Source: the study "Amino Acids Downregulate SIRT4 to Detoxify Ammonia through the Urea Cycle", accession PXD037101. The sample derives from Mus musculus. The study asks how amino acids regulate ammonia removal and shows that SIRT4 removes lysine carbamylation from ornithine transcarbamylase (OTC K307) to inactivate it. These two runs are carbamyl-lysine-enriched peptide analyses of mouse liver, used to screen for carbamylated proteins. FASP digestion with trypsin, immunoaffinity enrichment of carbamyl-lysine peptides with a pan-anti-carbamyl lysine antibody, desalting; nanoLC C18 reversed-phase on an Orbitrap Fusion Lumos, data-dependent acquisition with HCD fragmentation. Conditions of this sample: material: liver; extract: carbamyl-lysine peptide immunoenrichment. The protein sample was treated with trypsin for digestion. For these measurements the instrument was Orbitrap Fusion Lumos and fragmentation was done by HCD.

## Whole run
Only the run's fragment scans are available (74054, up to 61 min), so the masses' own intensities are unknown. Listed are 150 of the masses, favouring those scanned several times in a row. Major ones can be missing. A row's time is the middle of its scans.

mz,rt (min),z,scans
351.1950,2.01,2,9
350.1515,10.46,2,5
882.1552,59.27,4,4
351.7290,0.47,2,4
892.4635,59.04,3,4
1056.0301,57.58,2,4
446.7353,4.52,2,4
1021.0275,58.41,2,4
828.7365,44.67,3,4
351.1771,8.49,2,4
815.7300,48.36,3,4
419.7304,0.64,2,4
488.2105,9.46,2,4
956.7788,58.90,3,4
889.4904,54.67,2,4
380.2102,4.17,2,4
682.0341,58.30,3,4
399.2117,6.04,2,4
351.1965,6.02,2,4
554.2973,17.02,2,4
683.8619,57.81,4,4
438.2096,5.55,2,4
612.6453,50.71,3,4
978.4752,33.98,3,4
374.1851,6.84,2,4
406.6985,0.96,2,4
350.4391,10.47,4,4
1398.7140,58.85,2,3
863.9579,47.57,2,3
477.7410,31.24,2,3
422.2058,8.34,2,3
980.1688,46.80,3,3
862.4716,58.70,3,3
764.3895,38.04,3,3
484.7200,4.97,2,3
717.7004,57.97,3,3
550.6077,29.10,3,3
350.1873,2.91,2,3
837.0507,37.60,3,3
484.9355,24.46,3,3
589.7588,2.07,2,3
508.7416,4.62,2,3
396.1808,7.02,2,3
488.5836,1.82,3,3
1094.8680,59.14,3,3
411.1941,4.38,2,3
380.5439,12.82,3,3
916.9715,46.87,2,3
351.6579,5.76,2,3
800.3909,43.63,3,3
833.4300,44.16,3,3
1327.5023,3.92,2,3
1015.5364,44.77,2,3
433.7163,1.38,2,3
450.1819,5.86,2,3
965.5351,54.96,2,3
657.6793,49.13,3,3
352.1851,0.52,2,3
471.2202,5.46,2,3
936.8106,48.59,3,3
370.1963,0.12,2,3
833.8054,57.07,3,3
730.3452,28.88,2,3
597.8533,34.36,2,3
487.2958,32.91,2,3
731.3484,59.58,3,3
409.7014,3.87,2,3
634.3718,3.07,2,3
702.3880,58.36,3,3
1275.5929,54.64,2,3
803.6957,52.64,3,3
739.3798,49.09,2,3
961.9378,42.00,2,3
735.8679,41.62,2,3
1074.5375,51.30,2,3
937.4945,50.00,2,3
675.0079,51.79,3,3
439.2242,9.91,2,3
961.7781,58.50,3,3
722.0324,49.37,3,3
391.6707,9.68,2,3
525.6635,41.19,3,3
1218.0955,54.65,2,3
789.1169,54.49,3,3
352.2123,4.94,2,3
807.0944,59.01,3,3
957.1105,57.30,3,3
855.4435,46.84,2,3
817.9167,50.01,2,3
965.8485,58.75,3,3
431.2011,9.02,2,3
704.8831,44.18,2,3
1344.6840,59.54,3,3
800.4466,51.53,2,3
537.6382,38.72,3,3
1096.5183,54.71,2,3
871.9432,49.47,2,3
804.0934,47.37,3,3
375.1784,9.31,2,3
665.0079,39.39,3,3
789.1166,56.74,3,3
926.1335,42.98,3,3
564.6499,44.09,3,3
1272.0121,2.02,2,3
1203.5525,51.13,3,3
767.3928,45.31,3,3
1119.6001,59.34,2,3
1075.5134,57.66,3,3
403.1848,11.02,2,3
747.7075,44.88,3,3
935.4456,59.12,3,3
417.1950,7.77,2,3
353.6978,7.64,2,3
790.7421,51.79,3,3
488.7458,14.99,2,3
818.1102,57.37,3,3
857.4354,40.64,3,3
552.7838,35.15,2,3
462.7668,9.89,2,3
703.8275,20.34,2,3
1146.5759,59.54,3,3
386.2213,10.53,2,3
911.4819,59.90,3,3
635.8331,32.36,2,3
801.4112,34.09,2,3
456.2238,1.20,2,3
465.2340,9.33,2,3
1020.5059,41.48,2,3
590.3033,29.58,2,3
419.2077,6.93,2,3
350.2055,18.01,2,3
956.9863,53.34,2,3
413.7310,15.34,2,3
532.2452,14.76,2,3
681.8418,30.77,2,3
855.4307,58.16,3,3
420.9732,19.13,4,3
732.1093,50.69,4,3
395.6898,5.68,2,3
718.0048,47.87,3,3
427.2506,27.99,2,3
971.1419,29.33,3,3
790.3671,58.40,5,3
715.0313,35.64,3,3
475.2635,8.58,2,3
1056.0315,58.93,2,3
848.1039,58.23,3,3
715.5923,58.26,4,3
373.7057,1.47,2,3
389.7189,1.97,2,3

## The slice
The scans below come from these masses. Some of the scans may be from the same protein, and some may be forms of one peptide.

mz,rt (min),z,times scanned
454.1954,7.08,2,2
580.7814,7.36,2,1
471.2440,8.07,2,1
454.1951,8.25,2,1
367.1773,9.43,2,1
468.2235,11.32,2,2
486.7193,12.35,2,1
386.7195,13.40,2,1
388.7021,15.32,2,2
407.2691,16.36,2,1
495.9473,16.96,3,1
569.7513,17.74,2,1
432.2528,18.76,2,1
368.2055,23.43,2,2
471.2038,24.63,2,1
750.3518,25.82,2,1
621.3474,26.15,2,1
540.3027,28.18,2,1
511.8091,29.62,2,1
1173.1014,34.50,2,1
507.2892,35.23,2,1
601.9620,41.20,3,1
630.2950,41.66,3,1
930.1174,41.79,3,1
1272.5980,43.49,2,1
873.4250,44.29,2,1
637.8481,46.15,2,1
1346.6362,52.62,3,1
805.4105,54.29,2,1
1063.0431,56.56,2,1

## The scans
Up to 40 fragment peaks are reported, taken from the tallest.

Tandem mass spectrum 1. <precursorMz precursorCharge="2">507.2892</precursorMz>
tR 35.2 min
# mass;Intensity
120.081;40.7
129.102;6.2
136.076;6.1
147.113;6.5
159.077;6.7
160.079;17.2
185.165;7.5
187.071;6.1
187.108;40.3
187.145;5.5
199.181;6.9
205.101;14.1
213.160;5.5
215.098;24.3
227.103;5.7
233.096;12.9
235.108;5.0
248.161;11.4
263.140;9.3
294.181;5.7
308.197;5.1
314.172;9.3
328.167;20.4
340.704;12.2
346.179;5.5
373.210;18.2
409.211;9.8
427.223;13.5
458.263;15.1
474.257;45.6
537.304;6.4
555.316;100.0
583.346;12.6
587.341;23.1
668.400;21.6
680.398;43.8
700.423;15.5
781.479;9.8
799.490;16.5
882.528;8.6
Top candidate: MTILPPVDK
How sure: 0.99
Peak identities: 147.113 is y1, 458.263 is y4, 555.316 is y5, 668.400 is y6, 781.479 is y7, 882.528 is y8, 233.096 is b2, 346.179 is b3, 129.102 is y1-H2O, 537.304 is y5-H2O, 328.167 is b3-H2O, 205.101 is a2, 294.181 is internal PPV, 308.197 is internal LPP, 409.211 is internal PPVD

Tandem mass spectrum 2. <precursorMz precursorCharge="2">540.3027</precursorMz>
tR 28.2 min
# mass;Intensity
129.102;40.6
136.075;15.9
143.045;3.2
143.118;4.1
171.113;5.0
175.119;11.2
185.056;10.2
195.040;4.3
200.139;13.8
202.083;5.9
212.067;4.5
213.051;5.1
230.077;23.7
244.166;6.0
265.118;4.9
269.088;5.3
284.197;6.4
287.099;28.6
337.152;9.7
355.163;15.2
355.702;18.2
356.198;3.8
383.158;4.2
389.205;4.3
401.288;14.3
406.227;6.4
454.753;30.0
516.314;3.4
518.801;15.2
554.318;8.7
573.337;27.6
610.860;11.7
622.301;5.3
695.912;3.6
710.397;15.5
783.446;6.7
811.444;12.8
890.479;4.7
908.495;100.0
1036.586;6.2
Top candidate: KPGSHTPISR
How sure: 0.60
Peak identities: 175.119 is y1, 573.337 is y5, 710.397 is y6, 355.702 is y6++
Likely interfering peptide: DNGLLAKPTHGDIIR [z=3] - 230.077 is b2, 287.099 is b3, 401.288 is y3, 516.314 is y4, 811.444 is y7, 908.495 is y8, 1036.586 is y9

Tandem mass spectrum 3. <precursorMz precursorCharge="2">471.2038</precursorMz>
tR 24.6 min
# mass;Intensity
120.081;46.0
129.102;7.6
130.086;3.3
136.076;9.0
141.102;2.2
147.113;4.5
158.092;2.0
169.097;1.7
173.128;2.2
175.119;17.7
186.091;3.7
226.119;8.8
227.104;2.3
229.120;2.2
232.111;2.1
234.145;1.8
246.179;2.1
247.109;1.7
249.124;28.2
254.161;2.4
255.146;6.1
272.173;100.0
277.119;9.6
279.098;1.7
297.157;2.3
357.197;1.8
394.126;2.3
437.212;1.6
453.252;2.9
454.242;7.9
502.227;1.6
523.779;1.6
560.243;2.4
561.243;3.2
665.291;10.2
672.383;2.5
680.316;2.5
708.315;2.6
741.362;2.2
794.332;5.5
Top candidate: FEYDDPR
How sure: 0.99
Peak identities: 175.119 is y1, 272.173 is y2, 502.227 is y4, 665.291 is y5, 794.332 is y6, 277.119 is b2, 158.092 is y1-NH3, 254.161 is y2-H2O, 255.146 is y2-NH3, 249.124 is a2, 279.098 is internal YD, 394.126 is internal YDD, 120.081 is imm(F), 136.076 is imm(Y)

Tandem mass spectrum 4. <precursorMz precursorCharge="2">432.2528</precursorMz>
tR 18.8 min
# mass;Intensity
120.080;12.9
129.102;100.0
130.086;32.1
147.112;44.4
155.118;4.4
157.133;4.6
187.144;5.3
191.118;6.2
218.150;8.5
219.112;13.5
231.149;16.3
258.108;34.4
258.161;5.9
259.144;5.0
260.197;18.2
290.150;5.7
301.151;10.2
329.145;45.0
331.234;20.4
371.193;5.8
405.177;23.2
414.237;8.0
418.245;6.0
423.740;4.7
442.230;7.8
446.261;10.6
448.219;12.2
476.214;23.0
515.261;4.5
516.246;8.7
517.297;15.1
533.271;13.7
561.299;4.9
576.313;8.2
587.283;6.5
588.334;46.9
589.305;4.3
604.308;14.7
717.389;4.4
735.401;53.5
Top candidate: KFAADAIK
How sure: 0.99
Peak identities: 147.112 is y1, 260.197 is y2, 331.234 is y3, 446.261 is y4, 517.297 is y5, 588.334 is y6, 735.401 is y7, 418.245 is b4, 533.271 is b5, 604.308 is b6, 717.389 is b7, 129.102 is y1-H2O, 130.086 is y1-NH3, 258.161 is b2-H2O, 259.144 is b2-NH3, 515.261 is b5-H2O, 516.246 is b5-NH3, 587.283 is b6-NH3, 576.313 is a6, 423.740 is p-NH3++, 191.118 is internal FA-CO, 219.112 is internal FA, 258.108 is internal AAD, 290.150 is internal FAA, 329.145 is internal AADA, 371.193 is internal ADAI, 405.177 is internal FAAD, 120.080 is imm(F)

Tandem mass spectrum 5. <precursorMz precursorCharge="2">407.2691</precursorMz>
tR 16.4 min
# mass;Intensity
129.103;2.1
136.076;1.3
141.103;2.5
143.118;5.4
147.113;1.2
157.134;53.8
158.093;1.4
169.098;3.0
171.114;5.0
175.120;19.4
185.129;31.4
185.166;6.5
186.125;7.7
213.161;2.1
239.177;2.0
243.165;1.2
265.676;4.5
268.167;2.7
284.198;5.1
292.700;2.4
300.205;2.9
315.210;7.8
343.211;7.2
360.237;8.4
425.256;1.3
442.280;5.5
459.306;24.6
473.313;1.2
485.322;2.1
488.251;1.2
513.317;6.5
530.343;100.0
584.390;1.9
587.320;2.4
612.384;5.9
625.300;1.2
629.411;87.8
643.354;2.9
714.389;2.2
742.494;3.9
Top candidate: ALVLKNR
How sure: 0.60
Peak identities: 175.120 is y1, 530.343 is y4, 265.676 is y4++, 629.411 is y5, 315.210 is y5++, 742.494 is y6, 185.129 is b2, 284.198 is b3, 158.093 is y1-NH3, 513.317 is y4-NH3, 612.384 is y5-NH3, 157.134 is a2, 185.166 is internal LV-CO, 213.161 is internal LV

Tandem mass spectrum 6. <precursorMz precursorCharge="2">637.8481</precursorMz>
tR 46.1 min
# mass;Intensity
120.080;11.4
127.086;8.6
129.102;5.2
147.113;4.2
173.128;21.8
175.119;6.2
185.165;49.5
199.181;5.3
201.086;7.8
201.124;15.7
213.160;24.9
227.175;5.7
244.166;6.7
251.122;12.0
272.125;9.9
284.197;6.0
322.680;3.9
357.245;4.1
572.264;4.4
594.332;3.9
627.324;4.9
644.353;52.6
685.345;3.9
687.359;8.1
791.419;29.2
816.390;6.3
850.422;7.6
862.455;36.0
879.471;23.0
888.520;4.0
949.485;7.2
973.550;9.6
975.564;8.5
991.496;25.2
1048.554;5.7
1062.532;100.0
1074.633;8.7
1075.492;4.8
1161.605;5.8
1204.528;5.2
Top candidate: LVAEAFPWVSR
How sure: 0.99
Peak identities: 175.119 is y1, 644.353 is y5, 322.680 is y5++, 791.419 is y6, 862.455 is y7, 991.496 is y8, 1062.532 is y9, 1161.605 is y10, 213.160 is b2, 284.197 is b3, 627.324 is y5-NH3, 185.165 is a2, 201.086 is internal AE, 272.125 is internal AEA, 120.080 is imm(F)

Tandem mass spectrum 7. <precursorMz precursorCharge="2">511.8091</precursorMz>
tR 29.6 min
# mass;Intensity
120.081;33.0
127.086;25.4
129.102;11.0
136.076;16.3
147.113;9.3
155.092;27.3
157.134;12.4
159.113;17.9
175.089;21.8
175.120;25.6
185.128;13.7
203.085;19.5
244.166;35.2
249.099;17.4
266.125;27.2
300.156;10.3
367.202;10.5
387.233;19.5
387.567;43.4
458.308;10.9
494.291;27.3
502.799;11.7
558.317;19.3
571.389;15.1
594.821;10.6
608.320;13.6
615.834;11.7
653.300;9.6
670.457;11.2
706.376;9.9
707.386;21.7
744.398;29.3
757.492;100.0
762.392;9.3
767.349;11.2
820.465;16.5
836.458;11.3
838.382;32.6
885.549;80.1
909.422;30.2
Top candidate: HQSVIGLLR
How sure: 0.99
Peak identities: 175.120 is y1, 458.308 is y4, 571.389 is y5, 670.457 is y6, 757.492 is y7, 885.549 is y8, 266.125 is b2, 249.099 is b2-NH3, 502.799 is p-H2O++

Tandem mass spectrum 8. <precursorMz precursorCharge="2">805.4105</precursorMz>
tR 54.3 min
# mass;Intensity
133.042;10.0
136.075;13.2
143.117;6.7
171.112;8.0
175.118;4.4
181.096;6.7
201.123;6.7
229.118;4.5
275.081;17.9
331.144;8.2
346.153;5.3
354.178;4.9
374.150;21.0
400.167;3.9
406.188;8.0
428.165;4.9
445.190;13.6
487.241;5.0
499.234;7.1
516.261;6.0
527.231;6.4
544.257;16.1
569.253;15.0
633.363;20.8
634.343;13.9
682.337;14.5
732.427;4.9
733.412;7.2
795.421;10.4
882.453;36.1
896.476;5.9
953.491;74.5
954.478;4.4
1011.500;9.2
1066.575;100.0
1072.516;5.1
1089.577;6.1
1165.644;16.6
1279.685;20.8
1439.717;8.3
Top candidate: AVC[Carbamidomethyl]NVIASLLYAC[Carbamidomethyl]R
How sure: 0.99
Peak identities: 175.118 is y1, 406.188 is y3, 569.253 is y4, 682.337 is y5, 795.421 is y6, 882.453 is y7, 953.491 is y8, 1066.575 is y9, 1165.644 is y10, 1279.685 is y11, 1439.717 is y12, 171.112 is b2, 331.144 is b3, 445.190 is b4, 544.257 is b5, 428.165 is b4-NH3, 527.231 is b5-NH3, 143.117 is a2, 516.261 is a5, 201.123 is internal SL, 275.081 is internal C[Carbamidomethyl]N, 374.150 is internal VC[Carbamidomethyl]N, 133.042 is imm(C(cam)), 136.075 is imm(Y)

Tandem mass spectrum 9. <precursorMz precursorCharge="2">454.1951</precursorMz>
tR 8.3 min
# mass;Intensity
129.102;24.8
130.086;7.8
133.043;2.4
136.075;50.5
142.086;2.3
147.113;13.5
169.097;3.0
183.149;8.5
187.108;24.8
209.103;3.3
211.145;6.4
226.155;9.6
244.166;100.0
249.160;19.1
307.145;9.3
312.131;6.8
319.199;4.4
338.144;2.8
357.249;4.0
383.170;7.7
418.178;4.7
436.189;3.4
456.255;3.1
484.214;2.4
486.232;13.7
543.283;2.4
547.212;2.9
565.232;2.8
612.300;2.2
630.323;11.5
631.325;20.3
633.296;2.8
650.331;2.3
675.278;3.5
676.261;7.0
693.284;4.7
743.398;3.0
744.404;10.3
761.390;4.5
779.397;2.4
Top candidate: DVQEEC[Carbamidomethyl]K
How sure: 0.99
Peak identities: 147.113 is y1, 307.145 is y2, 436.189 is y3, 565.232 is y4, 693.284 is y5, 129.102 is y1-H2O, 130.086 is y1-NH3, 418.178 is y3-H2O, 547.212 is y4-H2O, 675.278 is y5-H2O, 676.261 is y5-NH3, 338.144 is y5-H2O++, 187.108 is a2, 133.043 is imm(C(cam))

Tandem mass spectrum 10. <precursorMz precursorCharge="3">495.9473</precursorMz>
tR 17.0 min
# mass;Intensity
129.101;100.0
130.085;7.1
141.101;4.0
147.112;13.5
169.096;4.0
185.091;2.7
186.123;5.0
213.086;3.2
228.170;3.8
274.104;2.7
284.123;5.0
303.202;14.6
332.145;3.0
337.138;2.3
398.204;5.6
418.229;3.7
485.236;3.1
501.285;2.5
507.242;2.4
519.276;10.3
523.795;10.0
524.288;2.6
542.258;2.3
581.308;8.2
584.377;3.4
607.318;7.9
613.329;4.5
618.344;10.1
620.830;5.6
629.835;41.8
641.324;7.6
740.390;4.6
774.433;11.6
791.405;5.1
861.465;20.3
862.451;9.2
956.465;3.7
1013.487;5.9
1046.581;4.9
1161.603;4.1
Top candidate: VKPDK[Carbamidomethyl]SGVVTDGVK
How sure: 0.90
Peak identities: 147.112 is y1, 303.202 is y3, 418.229 is y4, 519.276 is y5, 618.344 is y6, 774.433 is y8, 861.465 is y9, 1046.581 is y10, 523.795 is y10++, 1161.603 is y11, 581.308 is y11++, 629.835 is y12++, 228.170 is b2, 620.830 is b12++, 129.101 is y1-H2O, 130.085 is y1-NH3, 185.091 is internal PD-CO, 213.086 is internal PD, 274.104 is internal TDG, 398.204 is internal PDK[Carbamidomethyl], 485.236 is internal PDK[Carbamidomethyl]S, 542.258 is internal PDK[Carbamidomethyl]SG, 641.324 is internal PDK[Carbamidomethyl]SGV

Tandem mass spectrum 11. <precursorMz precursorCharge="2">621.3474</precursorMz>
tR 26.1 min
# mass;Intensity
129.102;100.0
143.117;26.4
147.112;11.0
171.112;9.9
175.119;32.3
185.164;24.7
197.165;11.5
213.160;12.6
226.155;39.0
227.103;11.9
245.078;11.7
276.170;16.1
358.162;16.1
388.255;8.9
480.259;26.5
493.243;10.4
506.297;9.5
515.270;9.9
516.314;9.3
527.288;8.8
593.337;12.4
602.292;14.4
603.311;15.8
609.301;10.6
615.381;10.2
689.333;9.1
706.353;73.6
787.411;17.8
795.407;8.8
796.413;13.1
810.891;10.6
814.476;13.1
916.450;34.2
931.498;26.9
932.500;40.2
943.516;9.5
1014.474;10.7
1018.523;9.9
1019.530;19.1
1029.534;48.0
Top candidate: GIQEAQVQLQK
How sure: 0.90
Peak identities: 147.112 is y1, 388.255 is y3, 516.314 is y4, 615.381 is y5, 814.476 is y7, 943.516 is y8, 171.112 is b2, 129.102 is y1-H2O, 527.288 is y9-H2O++, 609.301 is b6-H2O, 143.117 is a2

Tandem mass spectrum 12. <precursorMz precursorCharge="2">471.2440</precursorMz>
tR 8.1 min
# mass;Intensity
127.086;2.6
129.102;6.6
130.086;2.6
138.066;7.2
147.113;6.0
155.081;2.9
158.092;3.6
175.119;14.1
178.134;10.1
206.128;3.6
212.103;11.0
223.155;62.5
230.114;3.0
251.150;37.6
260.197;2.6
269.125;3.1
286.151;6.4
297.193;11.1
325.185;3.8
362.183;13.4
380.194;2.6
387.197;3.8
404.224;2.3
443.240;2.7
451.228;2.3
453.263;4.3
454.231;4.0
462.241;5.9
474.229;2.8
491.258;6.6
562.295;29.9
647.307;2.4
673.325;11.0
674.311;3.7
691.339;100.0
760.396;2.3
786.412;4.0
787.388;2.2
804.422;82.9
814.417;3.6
Top candidate: HLEASTQR
How sure: 0.99
Peak identities: 175.119 is y1, 404.224 is y3, 491.258 is y4, 562.295 is y5, 691.339 is y6, 804.422 is y7, 251.150 is b2, 380.194 is b3, 451.228 is b4, 158.092 is y1-NH3, 286.151 is y2-NH3, 387.197 is y3-NH3, 474.229 is y4-NH3, 673.325 is y6-H2O, 674.311 is y6-NH3, 786.412 is y7-H2O, 787.388 is y7-NH3, 362.183 is b3-H2O, 223.155 is a2, 462.241 is p-H2O++, 212.103 is internal TQ-H2O, 230.114 is internal TQ

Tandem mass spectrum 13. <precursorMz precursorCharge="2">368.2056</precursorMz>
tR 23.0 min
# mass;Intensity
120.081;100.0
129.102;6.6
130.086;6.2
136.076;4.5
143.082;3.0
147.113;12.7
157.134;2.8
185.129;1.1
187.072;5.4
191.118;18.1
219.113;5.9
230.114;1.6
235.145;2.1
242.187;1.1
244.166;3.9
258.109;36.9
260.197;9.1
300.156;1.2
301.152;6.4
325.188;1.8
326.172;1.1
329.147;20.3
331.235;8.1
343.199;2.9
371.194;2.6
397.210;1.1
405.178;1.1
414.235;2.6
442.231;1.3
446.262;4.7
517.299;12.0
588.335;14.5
Compared with scan 4, this peptide measures about 128.09 Da lighter. Recurring here: scan 4's y1, y2, y3, y4, y5 and y6. Shifted by that mass: scan 4's b5 to 405.178 (b4 here).
Top candidate: FAADAIK
How sure: 0.99
Peak identities: 147.113 is y1, 260.197 is y2, 331.235 is y3, 446.262 is y4, 517.299 is y5, 588.335 is y6, 219.113 is b2, 405.178 is b4, 129.102 is y1-H2O, 130.086 is y1-NH3, 242.187 is y2-H2O, 191.118 is a2, 143.082 is internal AA, 157.134 is internal AI-CO, 185.129 is internal AI, 187.072 is internal AD, 258.109 is internal AAD, 300.156 is internal DAI, 329.147 is internal AADA, 371.194 is internal ADAI, 120.081 is imm(F)

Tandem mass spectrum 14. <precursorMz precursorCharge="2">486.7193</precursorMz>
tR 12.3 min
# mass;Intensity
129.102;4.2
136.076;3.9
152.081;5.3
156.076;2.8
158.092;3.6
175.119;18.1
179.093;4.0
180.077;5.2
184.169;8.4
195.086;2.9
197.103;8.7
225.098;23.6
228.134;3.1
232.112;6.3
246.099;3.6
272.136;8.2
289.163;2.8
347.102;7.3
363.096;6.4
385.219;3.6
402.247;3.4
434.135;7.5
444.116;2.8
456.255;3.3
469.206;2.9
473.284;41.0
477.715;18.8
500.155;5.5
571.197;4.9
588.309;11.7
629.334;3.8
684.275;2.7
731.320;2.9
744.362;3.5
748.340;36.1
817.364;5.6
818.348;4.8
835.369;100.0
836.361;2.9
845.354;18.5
Top candidate: HSC[Carbamidomethyl]DALNR
How sure: 0.99
Peak identities: 175.119 is y1, 289.163 is y2, 402.247 is y3, 473.284 is y4, 588.309 is y5, 748.340 is y6, 835.369 is y7, 225.098 is b2, 500.155 is b4, 571.197 is b5, 684.275 is b6, 158.092 is y1-NH3, 272.136 is y2-NH3, 385.219 is y3-NH3, 456.255 is y4-NH3, 731.320 is y6-NH3, 817.364 is y7-H2O, 818.348 is y7-NH3, 197.103 is a2, 477.715 is p-H2O++, 228.134 is internal LN, 347.102 is internal C[Carbamidomethyl]DA, 363.096 is internal SC[Carbamidomethyl]D, 434.135 is internal SC[Carbamidomethyl]DA

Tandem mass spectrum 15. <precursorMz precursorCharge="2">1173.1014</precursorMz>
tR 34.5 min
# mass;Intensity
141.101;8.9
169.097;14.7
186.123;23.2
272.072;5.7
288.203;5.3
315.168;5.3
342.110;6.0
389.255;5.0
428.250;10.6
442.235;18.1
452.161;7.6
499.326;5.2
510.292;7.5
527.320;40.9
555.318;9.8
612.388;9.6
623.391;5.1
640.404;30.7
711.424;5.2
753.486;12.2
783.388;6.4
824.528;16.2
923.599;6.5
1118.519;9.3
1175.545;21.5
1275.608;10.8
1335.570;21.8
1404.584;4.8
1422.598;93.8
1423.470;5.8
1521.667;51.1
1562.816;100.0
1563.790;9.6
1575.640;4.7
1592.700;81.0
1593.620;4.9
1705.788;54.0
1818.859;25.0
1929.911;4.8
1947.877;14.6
Top candidate: LVK[Carbamidomethyl]EIIAVSC[Carbamidomethyl]GPSQC[Carbamidomethyl]QETIR
How sure: 0.40
Runners-up: [Carbamidomethyl]-LVKEIIAVSC[Carbamidomethyl]GPSQC[Carbamidomethyl]QETIR, probability 0.30
Localization is not certain.
Peak identities, taking the likeliest candidate: 288.203 is y2, 389.255 is y3, 1118.519 is y9, 1175.545 is y10, 1335.570 is y11, 1422.598 is y12, 1521.667 is y13, 1592.700 is y14, 1705.788 is y15, 1818.859 is y16, 527.320 is b4, 640.404 is b5, 753.486 is b6, 824.528 is b7, 923.599 is b8, 1404.584 is y12-H2O, 1929.911 is y17-H2O, 510.292 is b4-NH3, 499.326 is a4, 315.168 is internal K[Carbamidomethyl]E, 428.250 is internal K[Carbamidomethyl]EI

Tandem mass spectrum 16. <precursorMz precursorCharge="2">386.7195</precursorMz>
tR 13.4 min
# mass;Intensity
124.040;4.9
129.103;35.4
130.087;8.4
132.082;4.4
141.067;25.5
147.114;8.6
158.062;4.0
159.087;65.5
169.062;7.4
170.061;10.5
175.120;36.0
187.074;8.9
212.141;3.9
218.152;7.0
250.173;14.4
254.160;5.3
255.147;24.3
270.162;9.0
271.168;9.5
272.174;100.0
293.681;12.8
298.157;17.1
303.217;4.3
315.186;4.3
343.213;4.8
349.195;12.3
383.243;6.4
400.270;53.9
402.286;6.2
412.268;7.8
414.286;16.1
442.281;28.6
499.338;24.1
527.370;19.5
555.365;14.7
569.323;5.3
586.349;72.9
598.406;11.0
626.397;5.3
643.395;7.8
Top candidate: [Acetyl]-SGSPVKR
How sure: 0.90
Peak identities: 175.120 is y1, 303.217 is y2, 402.286 is y3, 499.338 is y4, 250.173 is y4++, 643.395 is y6, 187.074 is b2, 169.062 is b2-H2O

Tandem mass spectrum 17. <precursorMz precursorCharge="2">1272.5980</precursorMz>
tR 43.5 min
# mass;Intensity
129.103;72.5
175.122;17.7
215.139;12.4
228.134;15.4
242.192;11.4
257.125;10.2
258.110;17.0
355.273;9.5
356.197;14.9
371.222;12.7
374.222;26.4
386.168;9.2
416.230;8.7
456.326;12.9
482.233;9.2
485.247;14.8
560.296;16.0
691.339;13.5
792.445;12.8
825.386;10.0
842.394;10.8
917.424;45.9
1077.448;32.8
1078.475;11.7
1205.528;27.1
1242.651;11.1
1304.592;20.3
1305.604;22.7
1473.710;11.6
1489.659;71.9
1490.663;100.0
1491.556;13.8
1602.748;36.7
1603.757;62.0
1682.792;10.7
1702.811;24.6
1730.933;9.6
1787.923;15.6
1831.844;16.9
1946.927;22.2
Top candidate: VQQEIDEVIGQVQC[Carbamidomethyl]PEMADQAR via the M+1 peak
How sure: 0.85
Peak identities: 175.122 is y1, 374.222 is y3, 917.424 is y8, 1077.448 is y9, 1205.528 is y10, 1304.592 is y11, 1489.659 is y13, 1602.748 is y14, 228.134 is b2, 356.197 is b3, 485.247 is b4, 842.394 is b7, 386.168 is internal QQE, 1305.604 is y11 M+1, 1490.663 is y13 M+1, 1603.757 is y14 M+1

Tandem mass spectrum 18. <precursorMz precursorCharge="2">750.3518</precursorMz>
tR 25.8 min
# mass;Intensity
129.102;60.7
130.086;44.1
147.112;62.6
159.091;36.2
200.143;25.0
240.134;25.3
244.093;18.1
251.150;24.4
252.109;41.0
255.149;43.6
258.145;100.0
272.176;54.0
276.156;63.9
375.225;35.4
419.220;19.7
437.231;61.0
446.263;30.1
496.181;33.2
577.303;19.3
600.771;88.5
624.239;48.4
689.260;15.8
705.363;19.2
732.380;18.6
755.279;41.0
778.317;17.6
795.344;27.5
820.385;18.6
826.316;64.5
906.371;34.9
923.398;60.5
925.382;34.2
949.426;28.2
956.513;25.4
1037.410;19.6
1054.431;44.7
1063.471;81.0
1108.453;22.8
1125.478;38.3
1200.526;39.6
Top candidate: WLHNEDQMAVEK
How sure: 0.99
Peak identities: 147.112 is y1, 276.156 is y2, 375.225 is y3, 446.263 is y4, 577.303 is y5, 705.363 is y6, 820.385 is y7, 949.426 is y8, 1063.471 is y9, 1200.526 is y10, 600.771 is y10++, 437.231 is b3, 795.344 is b6, 923.398 is b7, 1054.431 is b8, 1125.478 is b9, 129.102 is y1-H2O, 130.086 is y1-NH3, 258.145 is y2-H2O, 419.220 is b3-H2O, 778.317 is b6-NH3, 906.371 is b7-NH3, 1037.410 is b8-NH3, 1108.453 is b9-NH3, 272.176 is a2, 244.093 is internal NE, 251.150 is internal LH, 252.109 is internal HN, 496.181 is internal HNED, 159.091 is imm(W)

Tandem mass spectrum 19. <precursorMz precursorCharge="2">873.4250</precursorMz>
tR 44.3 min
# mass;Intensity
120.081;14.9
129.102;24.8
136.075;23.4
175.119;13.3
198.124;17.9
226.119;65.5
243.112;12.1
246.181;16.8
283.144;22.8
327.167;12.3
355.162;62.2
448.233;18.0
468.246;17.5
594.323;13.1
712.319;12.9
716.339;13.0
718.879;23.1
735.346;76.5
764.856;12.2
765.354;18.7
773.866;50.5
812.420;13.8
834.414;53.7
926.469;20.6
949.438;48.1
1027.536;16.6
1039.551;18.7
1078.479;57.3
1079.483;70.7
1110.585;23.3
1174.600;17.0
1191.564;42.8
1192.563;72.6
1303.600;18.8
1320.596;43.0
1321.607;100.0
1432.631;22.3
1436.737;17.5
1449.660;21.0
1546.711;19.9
Top candidate: LSPQELEDVGTELC[Carbamidomethyl]R
How sure: 0.99
Peak identities: 175.119 is y1, 448.233 is y3, 735.346 is y6, 834.414 is y7, 949.438 is y8, 1078.479 is y9, 1191.564 is y10, 1320.596 is y11, 764.856 is y13-NH3++, 355.162 is internal PQE, 468.246 is internal PQEL, 765.354 is y13-NH3++ M+1, 1079.483 is y9 M+1

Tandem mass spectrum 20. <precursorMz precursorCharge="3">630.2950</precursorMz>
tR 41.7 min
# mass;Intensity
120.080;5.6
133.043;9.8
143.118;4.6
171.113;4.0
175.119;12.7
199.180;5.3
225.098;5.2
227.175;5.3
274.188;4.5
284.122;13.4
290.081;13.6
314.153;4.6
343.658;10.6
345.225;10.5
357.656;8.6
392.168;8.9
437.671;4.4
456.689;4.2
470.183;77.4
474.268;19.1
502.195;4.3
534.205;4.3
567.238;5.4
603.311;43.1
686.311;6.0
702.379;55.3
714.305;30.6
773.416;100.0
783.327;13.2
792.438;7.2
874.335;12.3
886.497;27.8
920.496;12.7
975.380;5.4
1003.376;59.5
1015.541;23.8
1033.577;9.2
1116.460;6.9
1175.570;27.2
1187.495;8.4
Top candidate: HSMNPFC[Carbamidomethyl]EIAVEEAVR
How sure: 0.99
Peak identities: 175.119 is y1, 274.188 is y2, 345.225 is y3, 474.268 is y4, 603.311 is y5, 702.379 is y6, 773.416 is y7, 886.497 is y8, 1015.541 is y9, 1175.570 is y10, 225.098 is b2, 470.183 is b4, 567.238 is b5, 284.122 is b5++, 714.305 is b6, 357.656 is b6++, 874.335 is b7, 437.671 is b7++, 1003.376 is b8, 502.195 is b8++, 1116.460 is b9, 1187.495 is b10, 686.311 is a6, 975.380 is a8, 143.118 is internal AV-CO, 171.113 is internal AV, 290.081 is internal C[Carbamidomethyl]E, 534.205 is internal PFC[Carbamidomethyl]E, 120.080 is imm(F), 133.043 is imm(C(cam))

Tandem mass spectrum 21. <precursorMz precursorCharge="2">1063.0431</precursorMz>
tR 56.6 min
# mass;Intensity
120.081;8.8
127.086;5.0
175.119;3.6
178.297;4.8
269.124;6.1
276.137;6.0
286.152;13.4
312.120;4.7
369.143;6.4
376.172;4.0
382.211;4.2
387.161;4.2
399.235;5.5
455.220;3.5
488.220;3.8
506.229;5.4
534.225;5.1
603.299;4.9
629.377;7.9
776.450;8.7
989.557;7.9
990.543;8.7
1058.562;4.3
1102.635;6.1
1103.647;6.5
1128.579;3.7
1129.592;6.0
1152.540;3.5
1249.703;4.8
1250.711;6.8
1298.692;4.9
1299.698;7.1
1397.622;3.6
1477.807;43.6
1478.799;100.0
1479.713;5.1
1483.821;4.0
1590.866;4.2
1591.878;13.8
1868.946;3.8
Top candidate: EEAGFLPMFLN[Deamidated]VFPMLLR
How sure: 0.75
Peak identities: 175.119 is y1, 629.377 is y5, 776.450 is y6, 990.543 is y8, 1103.647 is y9, 1250.711 is y10, 1478.799 is y12, 1591.878 is y13, 534.225 is b5, 312.120 is b3-H2O, 369.143 is b4-H2O, 1479.713 is b13-NH3, 506.229 is a5, 276.137 is internal AGF, 376.172 is internal PMF, 120.081 is imm(F)

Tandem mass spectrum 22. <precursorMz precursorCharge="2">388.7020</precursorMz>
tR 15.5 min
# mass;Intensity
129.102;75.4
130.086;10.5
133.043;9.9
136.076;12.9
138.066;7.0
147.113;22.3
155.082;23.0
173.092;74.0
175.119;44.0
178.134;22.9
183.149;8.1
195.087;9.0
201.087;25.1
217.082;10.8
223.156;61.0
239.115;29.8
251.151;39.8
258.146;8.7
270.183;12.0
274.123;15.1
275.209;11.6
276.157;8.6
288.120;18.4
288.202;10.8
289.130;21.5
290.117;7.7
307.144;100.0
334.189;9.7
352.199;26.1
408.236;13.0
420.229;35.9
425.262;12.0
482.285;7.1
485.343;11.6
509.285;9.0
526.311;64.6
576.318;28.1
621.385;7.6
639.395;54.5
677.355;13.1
Top candidate: AEGVIC[Carbamidomethyl]K
How sure: 0.95
Peak identities: 147.113 is y1, 307.144 is y2, 420.229 is y3, 576.318 is y5, 201.087 is b2, 129.102 is y1-H2O, 130.086 is y1-NH3, 290.117 is y2-NH3, 173.092 is a2, 270.183 is internal GVI, 133.043 is imm(C(cam))

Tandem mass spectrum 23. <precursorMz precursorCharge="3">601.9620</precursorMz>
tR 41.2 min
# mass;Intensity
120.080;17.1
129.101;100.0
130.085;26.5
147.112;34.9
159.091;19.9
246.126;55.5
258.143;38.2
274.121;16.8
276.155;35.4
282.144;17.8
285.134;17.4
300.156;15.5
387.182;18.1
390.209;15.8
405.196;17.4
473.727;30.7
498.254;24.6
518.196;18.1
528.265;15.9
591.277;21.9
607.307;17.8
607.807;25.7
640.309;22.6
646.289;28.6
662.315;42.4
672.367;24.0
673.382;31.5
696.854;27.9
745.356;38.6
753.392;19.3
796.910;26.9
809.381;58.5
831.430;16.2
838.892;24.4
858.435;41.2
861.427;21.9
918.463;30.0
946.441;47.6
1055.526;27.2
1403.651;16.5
Top candidate: KC[Carbamidomethyl]IEDVIHFAWEEK
How sure: 0.99
Peak identities: 147.112 is y1, 276.155 is y2, 405.196 is y3, 591.277 is y4, 662.315 is y5, 809.381 is y6, 946.441 is y7, 473.727 is y7++, 646.289 is b5, 745.356 is b6, 858.435 is b7, 498.254 is b8++, 607.307 is b10++, 129.101 is y1-H2O, 130.085 is y1-NH3, 258.143 is y2-H2O, 387.182 is y3-H2O, 246.126 is internal C[Carbamidomethyl]I-CO, 274.121 is internal C[Carbamidomethyl]I, 285.134 is internal HF, 120.080 is imm(F), 159.091 is imm(W), 607.807 is b10++ M+1

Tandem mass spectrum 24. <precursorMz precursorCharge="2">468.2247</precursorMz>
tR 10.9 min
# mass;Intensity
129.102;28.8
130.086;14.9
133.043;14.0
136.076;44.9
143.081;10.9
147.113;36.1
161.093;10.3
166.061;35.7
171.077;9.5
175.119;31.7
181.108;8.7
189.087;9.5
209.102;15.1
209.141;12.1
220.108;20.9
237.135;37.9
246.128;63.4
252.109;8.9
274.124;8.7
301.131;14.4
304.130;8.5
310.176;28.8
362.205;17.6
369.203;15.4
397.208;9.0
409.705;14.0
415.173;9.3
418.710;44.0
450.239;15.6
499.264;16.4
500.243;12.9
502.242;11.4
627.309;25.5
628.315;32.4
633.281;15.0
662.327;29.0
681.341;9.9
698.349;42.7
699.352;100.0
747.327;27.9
Top candidate: C[Carbamidomethyl]LYHNTK
How sure: 0.99
Peak identities: 147.113 is y1, 362.205 is y3, 499.264 is y4, 662.327 is y5, 274.124 is b2, 129.102 is y1-H2O, 130.086 is y1-NH3, 133.043 is a1, 246.128 is a2, 415.173 is internal YHN, 136.076 is imm(Y)

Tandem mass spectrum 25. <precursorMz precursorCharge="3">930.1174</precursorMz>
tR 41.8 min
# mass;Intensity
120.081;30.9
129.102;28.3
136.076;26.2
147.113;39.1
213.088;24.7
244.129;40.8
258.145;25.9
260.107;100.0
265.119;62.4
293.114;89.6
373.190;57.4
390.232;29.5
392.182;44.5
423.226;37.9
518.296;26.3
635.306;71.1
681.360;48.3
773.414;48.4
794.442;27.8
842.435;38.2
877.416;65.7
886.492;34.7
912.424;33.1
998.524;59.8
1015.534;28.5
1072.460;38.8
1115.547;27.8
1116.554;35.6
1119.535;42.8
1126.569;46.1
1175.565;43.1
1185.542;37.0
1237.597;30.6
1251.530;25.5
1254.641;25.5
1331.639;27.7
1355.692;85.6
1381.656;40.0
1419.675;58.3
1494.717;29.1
Top candidate: SGVVTDGVK[Carbamidomethyl]HSMNPFC[Carbamidomethyl]EIAVEEAVR
How sure: 0.30
Peak identities: 773.414 is y7, 886.492 is y8, 1015.534 is y9, 1175.565 is y10, 1419.675 is y12, 1115.547 is y19++, 244.129 is b3, 998.524 is y9-NH3, 1237.597 is b12-H2O, 120.081 is imm(F)

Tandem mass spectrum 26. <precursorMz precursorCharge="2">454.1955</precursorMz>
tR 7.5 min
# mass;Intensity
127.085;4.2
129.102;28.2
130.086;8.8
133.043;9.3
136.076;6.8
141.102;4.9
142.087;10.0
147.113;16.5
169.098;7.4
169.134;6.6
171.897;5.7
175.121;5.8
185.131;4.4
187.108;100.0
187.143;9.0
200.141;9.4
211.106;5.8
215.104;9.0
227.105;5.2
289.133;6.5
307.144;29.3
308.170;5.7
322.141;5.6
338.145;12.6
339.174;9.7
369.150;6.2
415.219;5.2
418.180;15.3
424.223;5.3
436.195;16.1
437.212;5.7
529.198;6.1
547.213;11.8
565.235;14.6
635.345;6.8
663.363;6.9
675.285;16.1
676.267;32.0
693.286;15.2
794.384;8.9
The same precursor as scan 9. The peaks in common include that scan's y1, y2, y4 and y5.
Top candidate: DVQEEC[Carbamidomethyl]K
How sure: 0.95
Peak identities: 147.113 is y1, 307.144 is y2, 565.235 is y4, 693.286 is y5, 215.104 is b2, 129.102 is y1-H2O, 130.086 is y1-NH3, 289.133 is y2-H2O, 418.180 is y3-H2O, 547.213 is y4-H2O, 675.285 is y5-H2O, 676.267 is y5-NH3, 338.145 is y5-H2O++, 187.108 is a2, 133.043 is imm(C(cam))

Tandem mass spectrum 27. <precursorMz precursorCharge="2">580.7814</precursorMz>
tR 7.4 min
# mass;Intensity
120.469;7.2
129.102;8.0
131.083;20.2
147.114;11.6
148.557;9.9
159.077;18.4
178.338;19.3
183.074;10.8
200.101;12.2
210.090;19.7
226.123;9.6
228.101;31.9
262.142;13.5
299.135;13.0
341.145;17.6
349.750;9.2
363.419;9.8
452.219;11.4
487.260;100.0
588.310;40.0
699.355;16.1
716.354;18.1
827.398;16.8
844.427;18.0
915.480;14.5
Top candidate: ASSAQQTPQDK
How sure: 0.99
Peak identities: 147.114 is y1, 262.142 is y2, 487.260 is y4, 588.310 is y5, 716.354 is y6, 844.427 is y7, 159.077 is b2, 129.102 is y1-H2O, 827.398 is y7-NH3, 228.101 is b3-H2O, 299.135 is b4-H2O, 131.083 is a2, 226.123 is internal PQ, 341.145 is internal PQD

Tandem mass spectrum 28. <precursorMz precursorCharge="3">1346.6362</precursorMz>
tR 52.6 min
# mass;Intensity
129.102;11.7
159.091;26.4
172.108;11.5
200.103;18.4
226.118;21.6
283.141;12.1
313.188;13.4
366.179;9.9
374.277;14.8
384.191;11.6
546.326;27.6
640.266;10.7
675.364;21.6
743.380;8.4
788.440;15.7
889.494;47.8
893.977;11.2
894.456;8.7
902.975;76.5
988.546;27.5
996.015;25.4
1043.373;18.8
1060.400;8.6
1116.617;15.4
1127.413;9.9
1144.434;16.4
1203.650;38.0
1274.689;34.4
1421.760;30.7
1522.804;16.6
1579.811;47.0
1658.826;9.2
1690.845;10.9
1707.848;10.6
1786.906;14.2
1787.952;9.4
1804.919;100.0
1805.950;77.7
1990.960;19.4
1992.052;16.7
Top candidate: QAIDDDC[Carbamidomethyl]NQTGQMTAGLLDWPQGTFASQVTLEGDKVK
How sure: 0.90
Peak identities: 374.277 is y3, 546.326 is y5, 675.364 is y6, 788.440 is y7, 889.494 is y8, 1116.617 is y10, 1203.650 is y11, 1274.689 is y12, 1421.760 is y13, 1522.804 is y14, 1579.811 is y15, 1804.919 is y17, 902.975 is y17++, 996.015 is y18++, 1690.845 is y31++, 200.103 is b2, 313.188 is b3, 1060.400 is b9, 129.102 is y1-H2O, 1786.906 is y17-H2O, 1787.952 is y17-NH3, 893.977 is y17-H2O++, 894.456 is y17-NH3++, 640.266 is b6-H2O, 1043.373 is b9-NH3, 1144.434 is b10-NH3, 172.108 is a2, 226.118 is internal PQ, 283.141 is internal PQG, 159.091 is imm(W)

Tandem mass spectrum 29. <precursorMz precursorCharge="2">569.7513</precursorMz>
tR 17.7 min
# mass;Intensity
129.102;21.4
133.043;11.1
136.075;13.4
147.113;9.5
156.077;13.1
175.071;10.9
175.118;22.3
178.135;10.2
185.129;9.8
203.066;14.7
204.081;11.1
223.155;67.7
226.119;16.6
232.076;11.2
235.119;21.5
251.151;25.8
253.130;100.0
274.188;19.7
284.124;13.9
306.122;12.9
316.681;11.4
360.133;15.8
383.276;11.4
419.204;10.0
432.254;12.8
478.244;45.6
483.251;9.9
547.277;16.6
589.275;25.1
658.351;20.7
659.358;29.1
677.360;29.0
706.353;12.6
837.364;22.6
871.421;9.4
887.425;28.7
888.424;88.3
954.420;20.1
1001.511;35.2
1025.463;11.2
Top candidate: DSVC[Carbamidomethyl]AQPQPH
How sure: 0.99
Peak identities: 156.077 is y1, 253.130 is y2, 478.244 is y4, 837.364 is y7, 203.066 is b2, 235.119 is y2-H2O, 589.275 is y5-NH3, 284.124 is b3-H2O, 175.071 is a2, 360.133 is internal C[Carbamidomethyl]AQ, 133.043 is imm(C(cam))

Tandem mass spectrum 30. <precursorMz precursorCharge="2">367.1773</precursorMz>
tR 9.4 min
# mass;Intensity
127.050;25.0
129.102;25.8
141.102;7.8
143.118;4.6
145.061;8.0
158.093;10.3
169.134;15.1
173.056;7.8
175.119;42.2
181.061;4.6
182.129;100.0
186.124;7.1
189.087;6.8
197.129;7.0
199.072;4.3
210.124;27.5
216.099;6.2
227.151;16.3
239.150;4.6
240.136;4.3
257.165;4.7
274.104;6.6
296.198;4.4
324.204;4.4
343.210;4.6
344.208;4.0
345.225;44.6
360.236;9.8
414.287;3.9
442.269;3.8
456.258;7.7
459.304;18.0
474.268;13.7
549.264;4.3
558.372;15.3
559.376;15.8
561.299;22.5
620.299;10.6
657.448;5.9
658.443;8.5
Top candidate: GDSEGLR
How sure: 0.95
Peak identities: 175.119 is y1, 345.225 is y3, 474.268 is y4, 561.299 is y5, 173.056 is b2, 158.093 is y1-NH3, 456.258 is y4-H2O, 145.061 is a2, 274.104 is internal SEG

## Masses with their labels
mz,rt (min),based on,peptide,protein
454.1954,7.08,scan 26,DVQEEC[Carbamidomethyl]K,Fahd1
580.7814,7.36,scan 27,ASSAQQTPQDK,Mocos
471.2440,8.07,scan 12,HLEASTQR,Mocos
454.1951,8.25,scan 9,DVQEEC[Carbamidomethyl]K,Fahd1
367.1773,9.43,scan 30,GDSEGLR,Aspg
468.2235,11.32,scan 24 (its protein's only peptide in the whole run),C[Carbamidomethyl]LYHNTK,Wdr26 (rests on one peptide)
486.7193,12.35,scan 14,HSC[Carbamidomethyl]DALNR,Pdxdc1
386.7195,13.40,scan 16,[Acetyl]-SGSPVKR,Taldo1
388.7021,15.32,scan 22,AEGVIC[Carbamidomethyl]K,Rbp1
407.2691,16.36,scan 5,ALVLKNR (uncertain),-
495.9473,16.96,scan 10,VKPDK[Carbamidomethyl]SGVVTDGVK,Etfb
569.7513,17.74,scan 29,DSVC[Carbamidomethyl]AQPQPH,Aspg
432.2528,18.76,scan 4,KFAADAIK,Taldo1
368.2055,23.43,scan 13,FAADAIK,Taldo1
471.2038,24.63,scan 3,FEYDDPR,Cyp2d22
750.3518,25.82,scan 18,WLHNEDQMAVEK,Taldo1
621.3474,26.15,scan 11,GIQEAQVQLQK,Pdxdc1
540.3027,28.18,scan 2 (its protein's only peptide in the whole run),KPGSHTPISR (uncertain),"Ifi27l2a, if the peptide is right (rests on one peptide)"
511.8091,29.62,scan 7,HQSVIGLLR,Aspg
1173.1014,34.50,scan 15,LVK[Carbamidomethyl]EIIAVSC[Carbamidomethyl]GPSQC[Carbamidomethyl]QETIR (only a guess),"Etfb, if the peptide is right"
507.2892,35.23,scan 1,MTILPPVDK,Gpt2
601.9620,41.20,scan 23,KC[Carbamidomethyl]IEDVIHFAWEEK,Gpt2
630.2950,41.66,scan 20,HSMNPFC[Carbamidomethyl]EIAVEEAVR,Etfb
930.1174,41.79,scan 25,SGVVTDGVK[Carbamidomethyl]HSMNPFC[Carbamidomethyl]EIAVEEAVR (only a guess),"Etfb, if the peptide is right"
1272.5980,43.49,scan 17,VQQEIDEVIGQVQC[Carbamidomethyl]PEMADQAR via the M+1 peak,Cyp2d22
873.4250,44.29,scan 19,LSPQELEDVGTELC[Carbamidomethyl]R,Aspg
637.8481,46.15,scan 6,LVAEAFPWVSR,Mocos
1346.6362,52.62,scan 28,QAIDDDC[Carbamidomethyl]NQTGQMTAGLLDWPQGTFASQVTLEGDKVK,Etfb
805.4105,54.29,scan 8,AVC[Carbamidomethyl]NVIASLLYAC[Carbamidomethyl]R,Cyp2d22
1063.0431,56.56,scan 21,EEAGFLPMFLN[Deamidated]VFPMLLR (uncertain),"Cyp2d22, if the peptide is right"

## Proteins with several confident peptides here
- Scans 1 and 23: 2 peptides of Alanine aminotransferase 2 (Gpt2, Q8BGT5). These scans cover residues 279-292 and 494-502 of its 522 residues.
- Scans 3, 8 and 17: 3 peptides of Cytochrome P450 (Cyp2d22, Q9JKY7). These scans cover residues 184-204 and 334-355 of its 500 residues. Scan 21 may belong here too.
- Scans 4, 13, 16 and 18: 4 peptides of Transaldolase (Taldo1, Q93092). These scans cover residues 2-8, 296-307 and 314-321 of its 337 residues.
- Scans 6, 12 and 27: 3 peptides of Molybdenum cofactor sulfurase (Mocos, Q14CH1). These scans cover residues 18-25, 126-136 and 548-558 of its 862 residues.
- Scans 7, 19, 29 and 30: 4 peptides of 60 kDa lysophospholipase (Aspg, A0JNU3). These scans cover residues 476-484, 490-504, 509-515 and 555-564 of its 564 residues.
- Scans 10, 20 and 28: 3 peptides of Electron transfer flavoprotein subunit beta (Etfb, Q9DCW4). These scans cover residues 22-51 and 125-161 of its 255 residues. Scans 15 and 25 may belong here too.
- Scans 11 and 14: 2 peptides of Pyridoxal-dependent decarboxylase domain-containing protein 1 (Pdxdc1, Q99K01). These scans cover residues 423-430 and 616-626 of its 787 residues.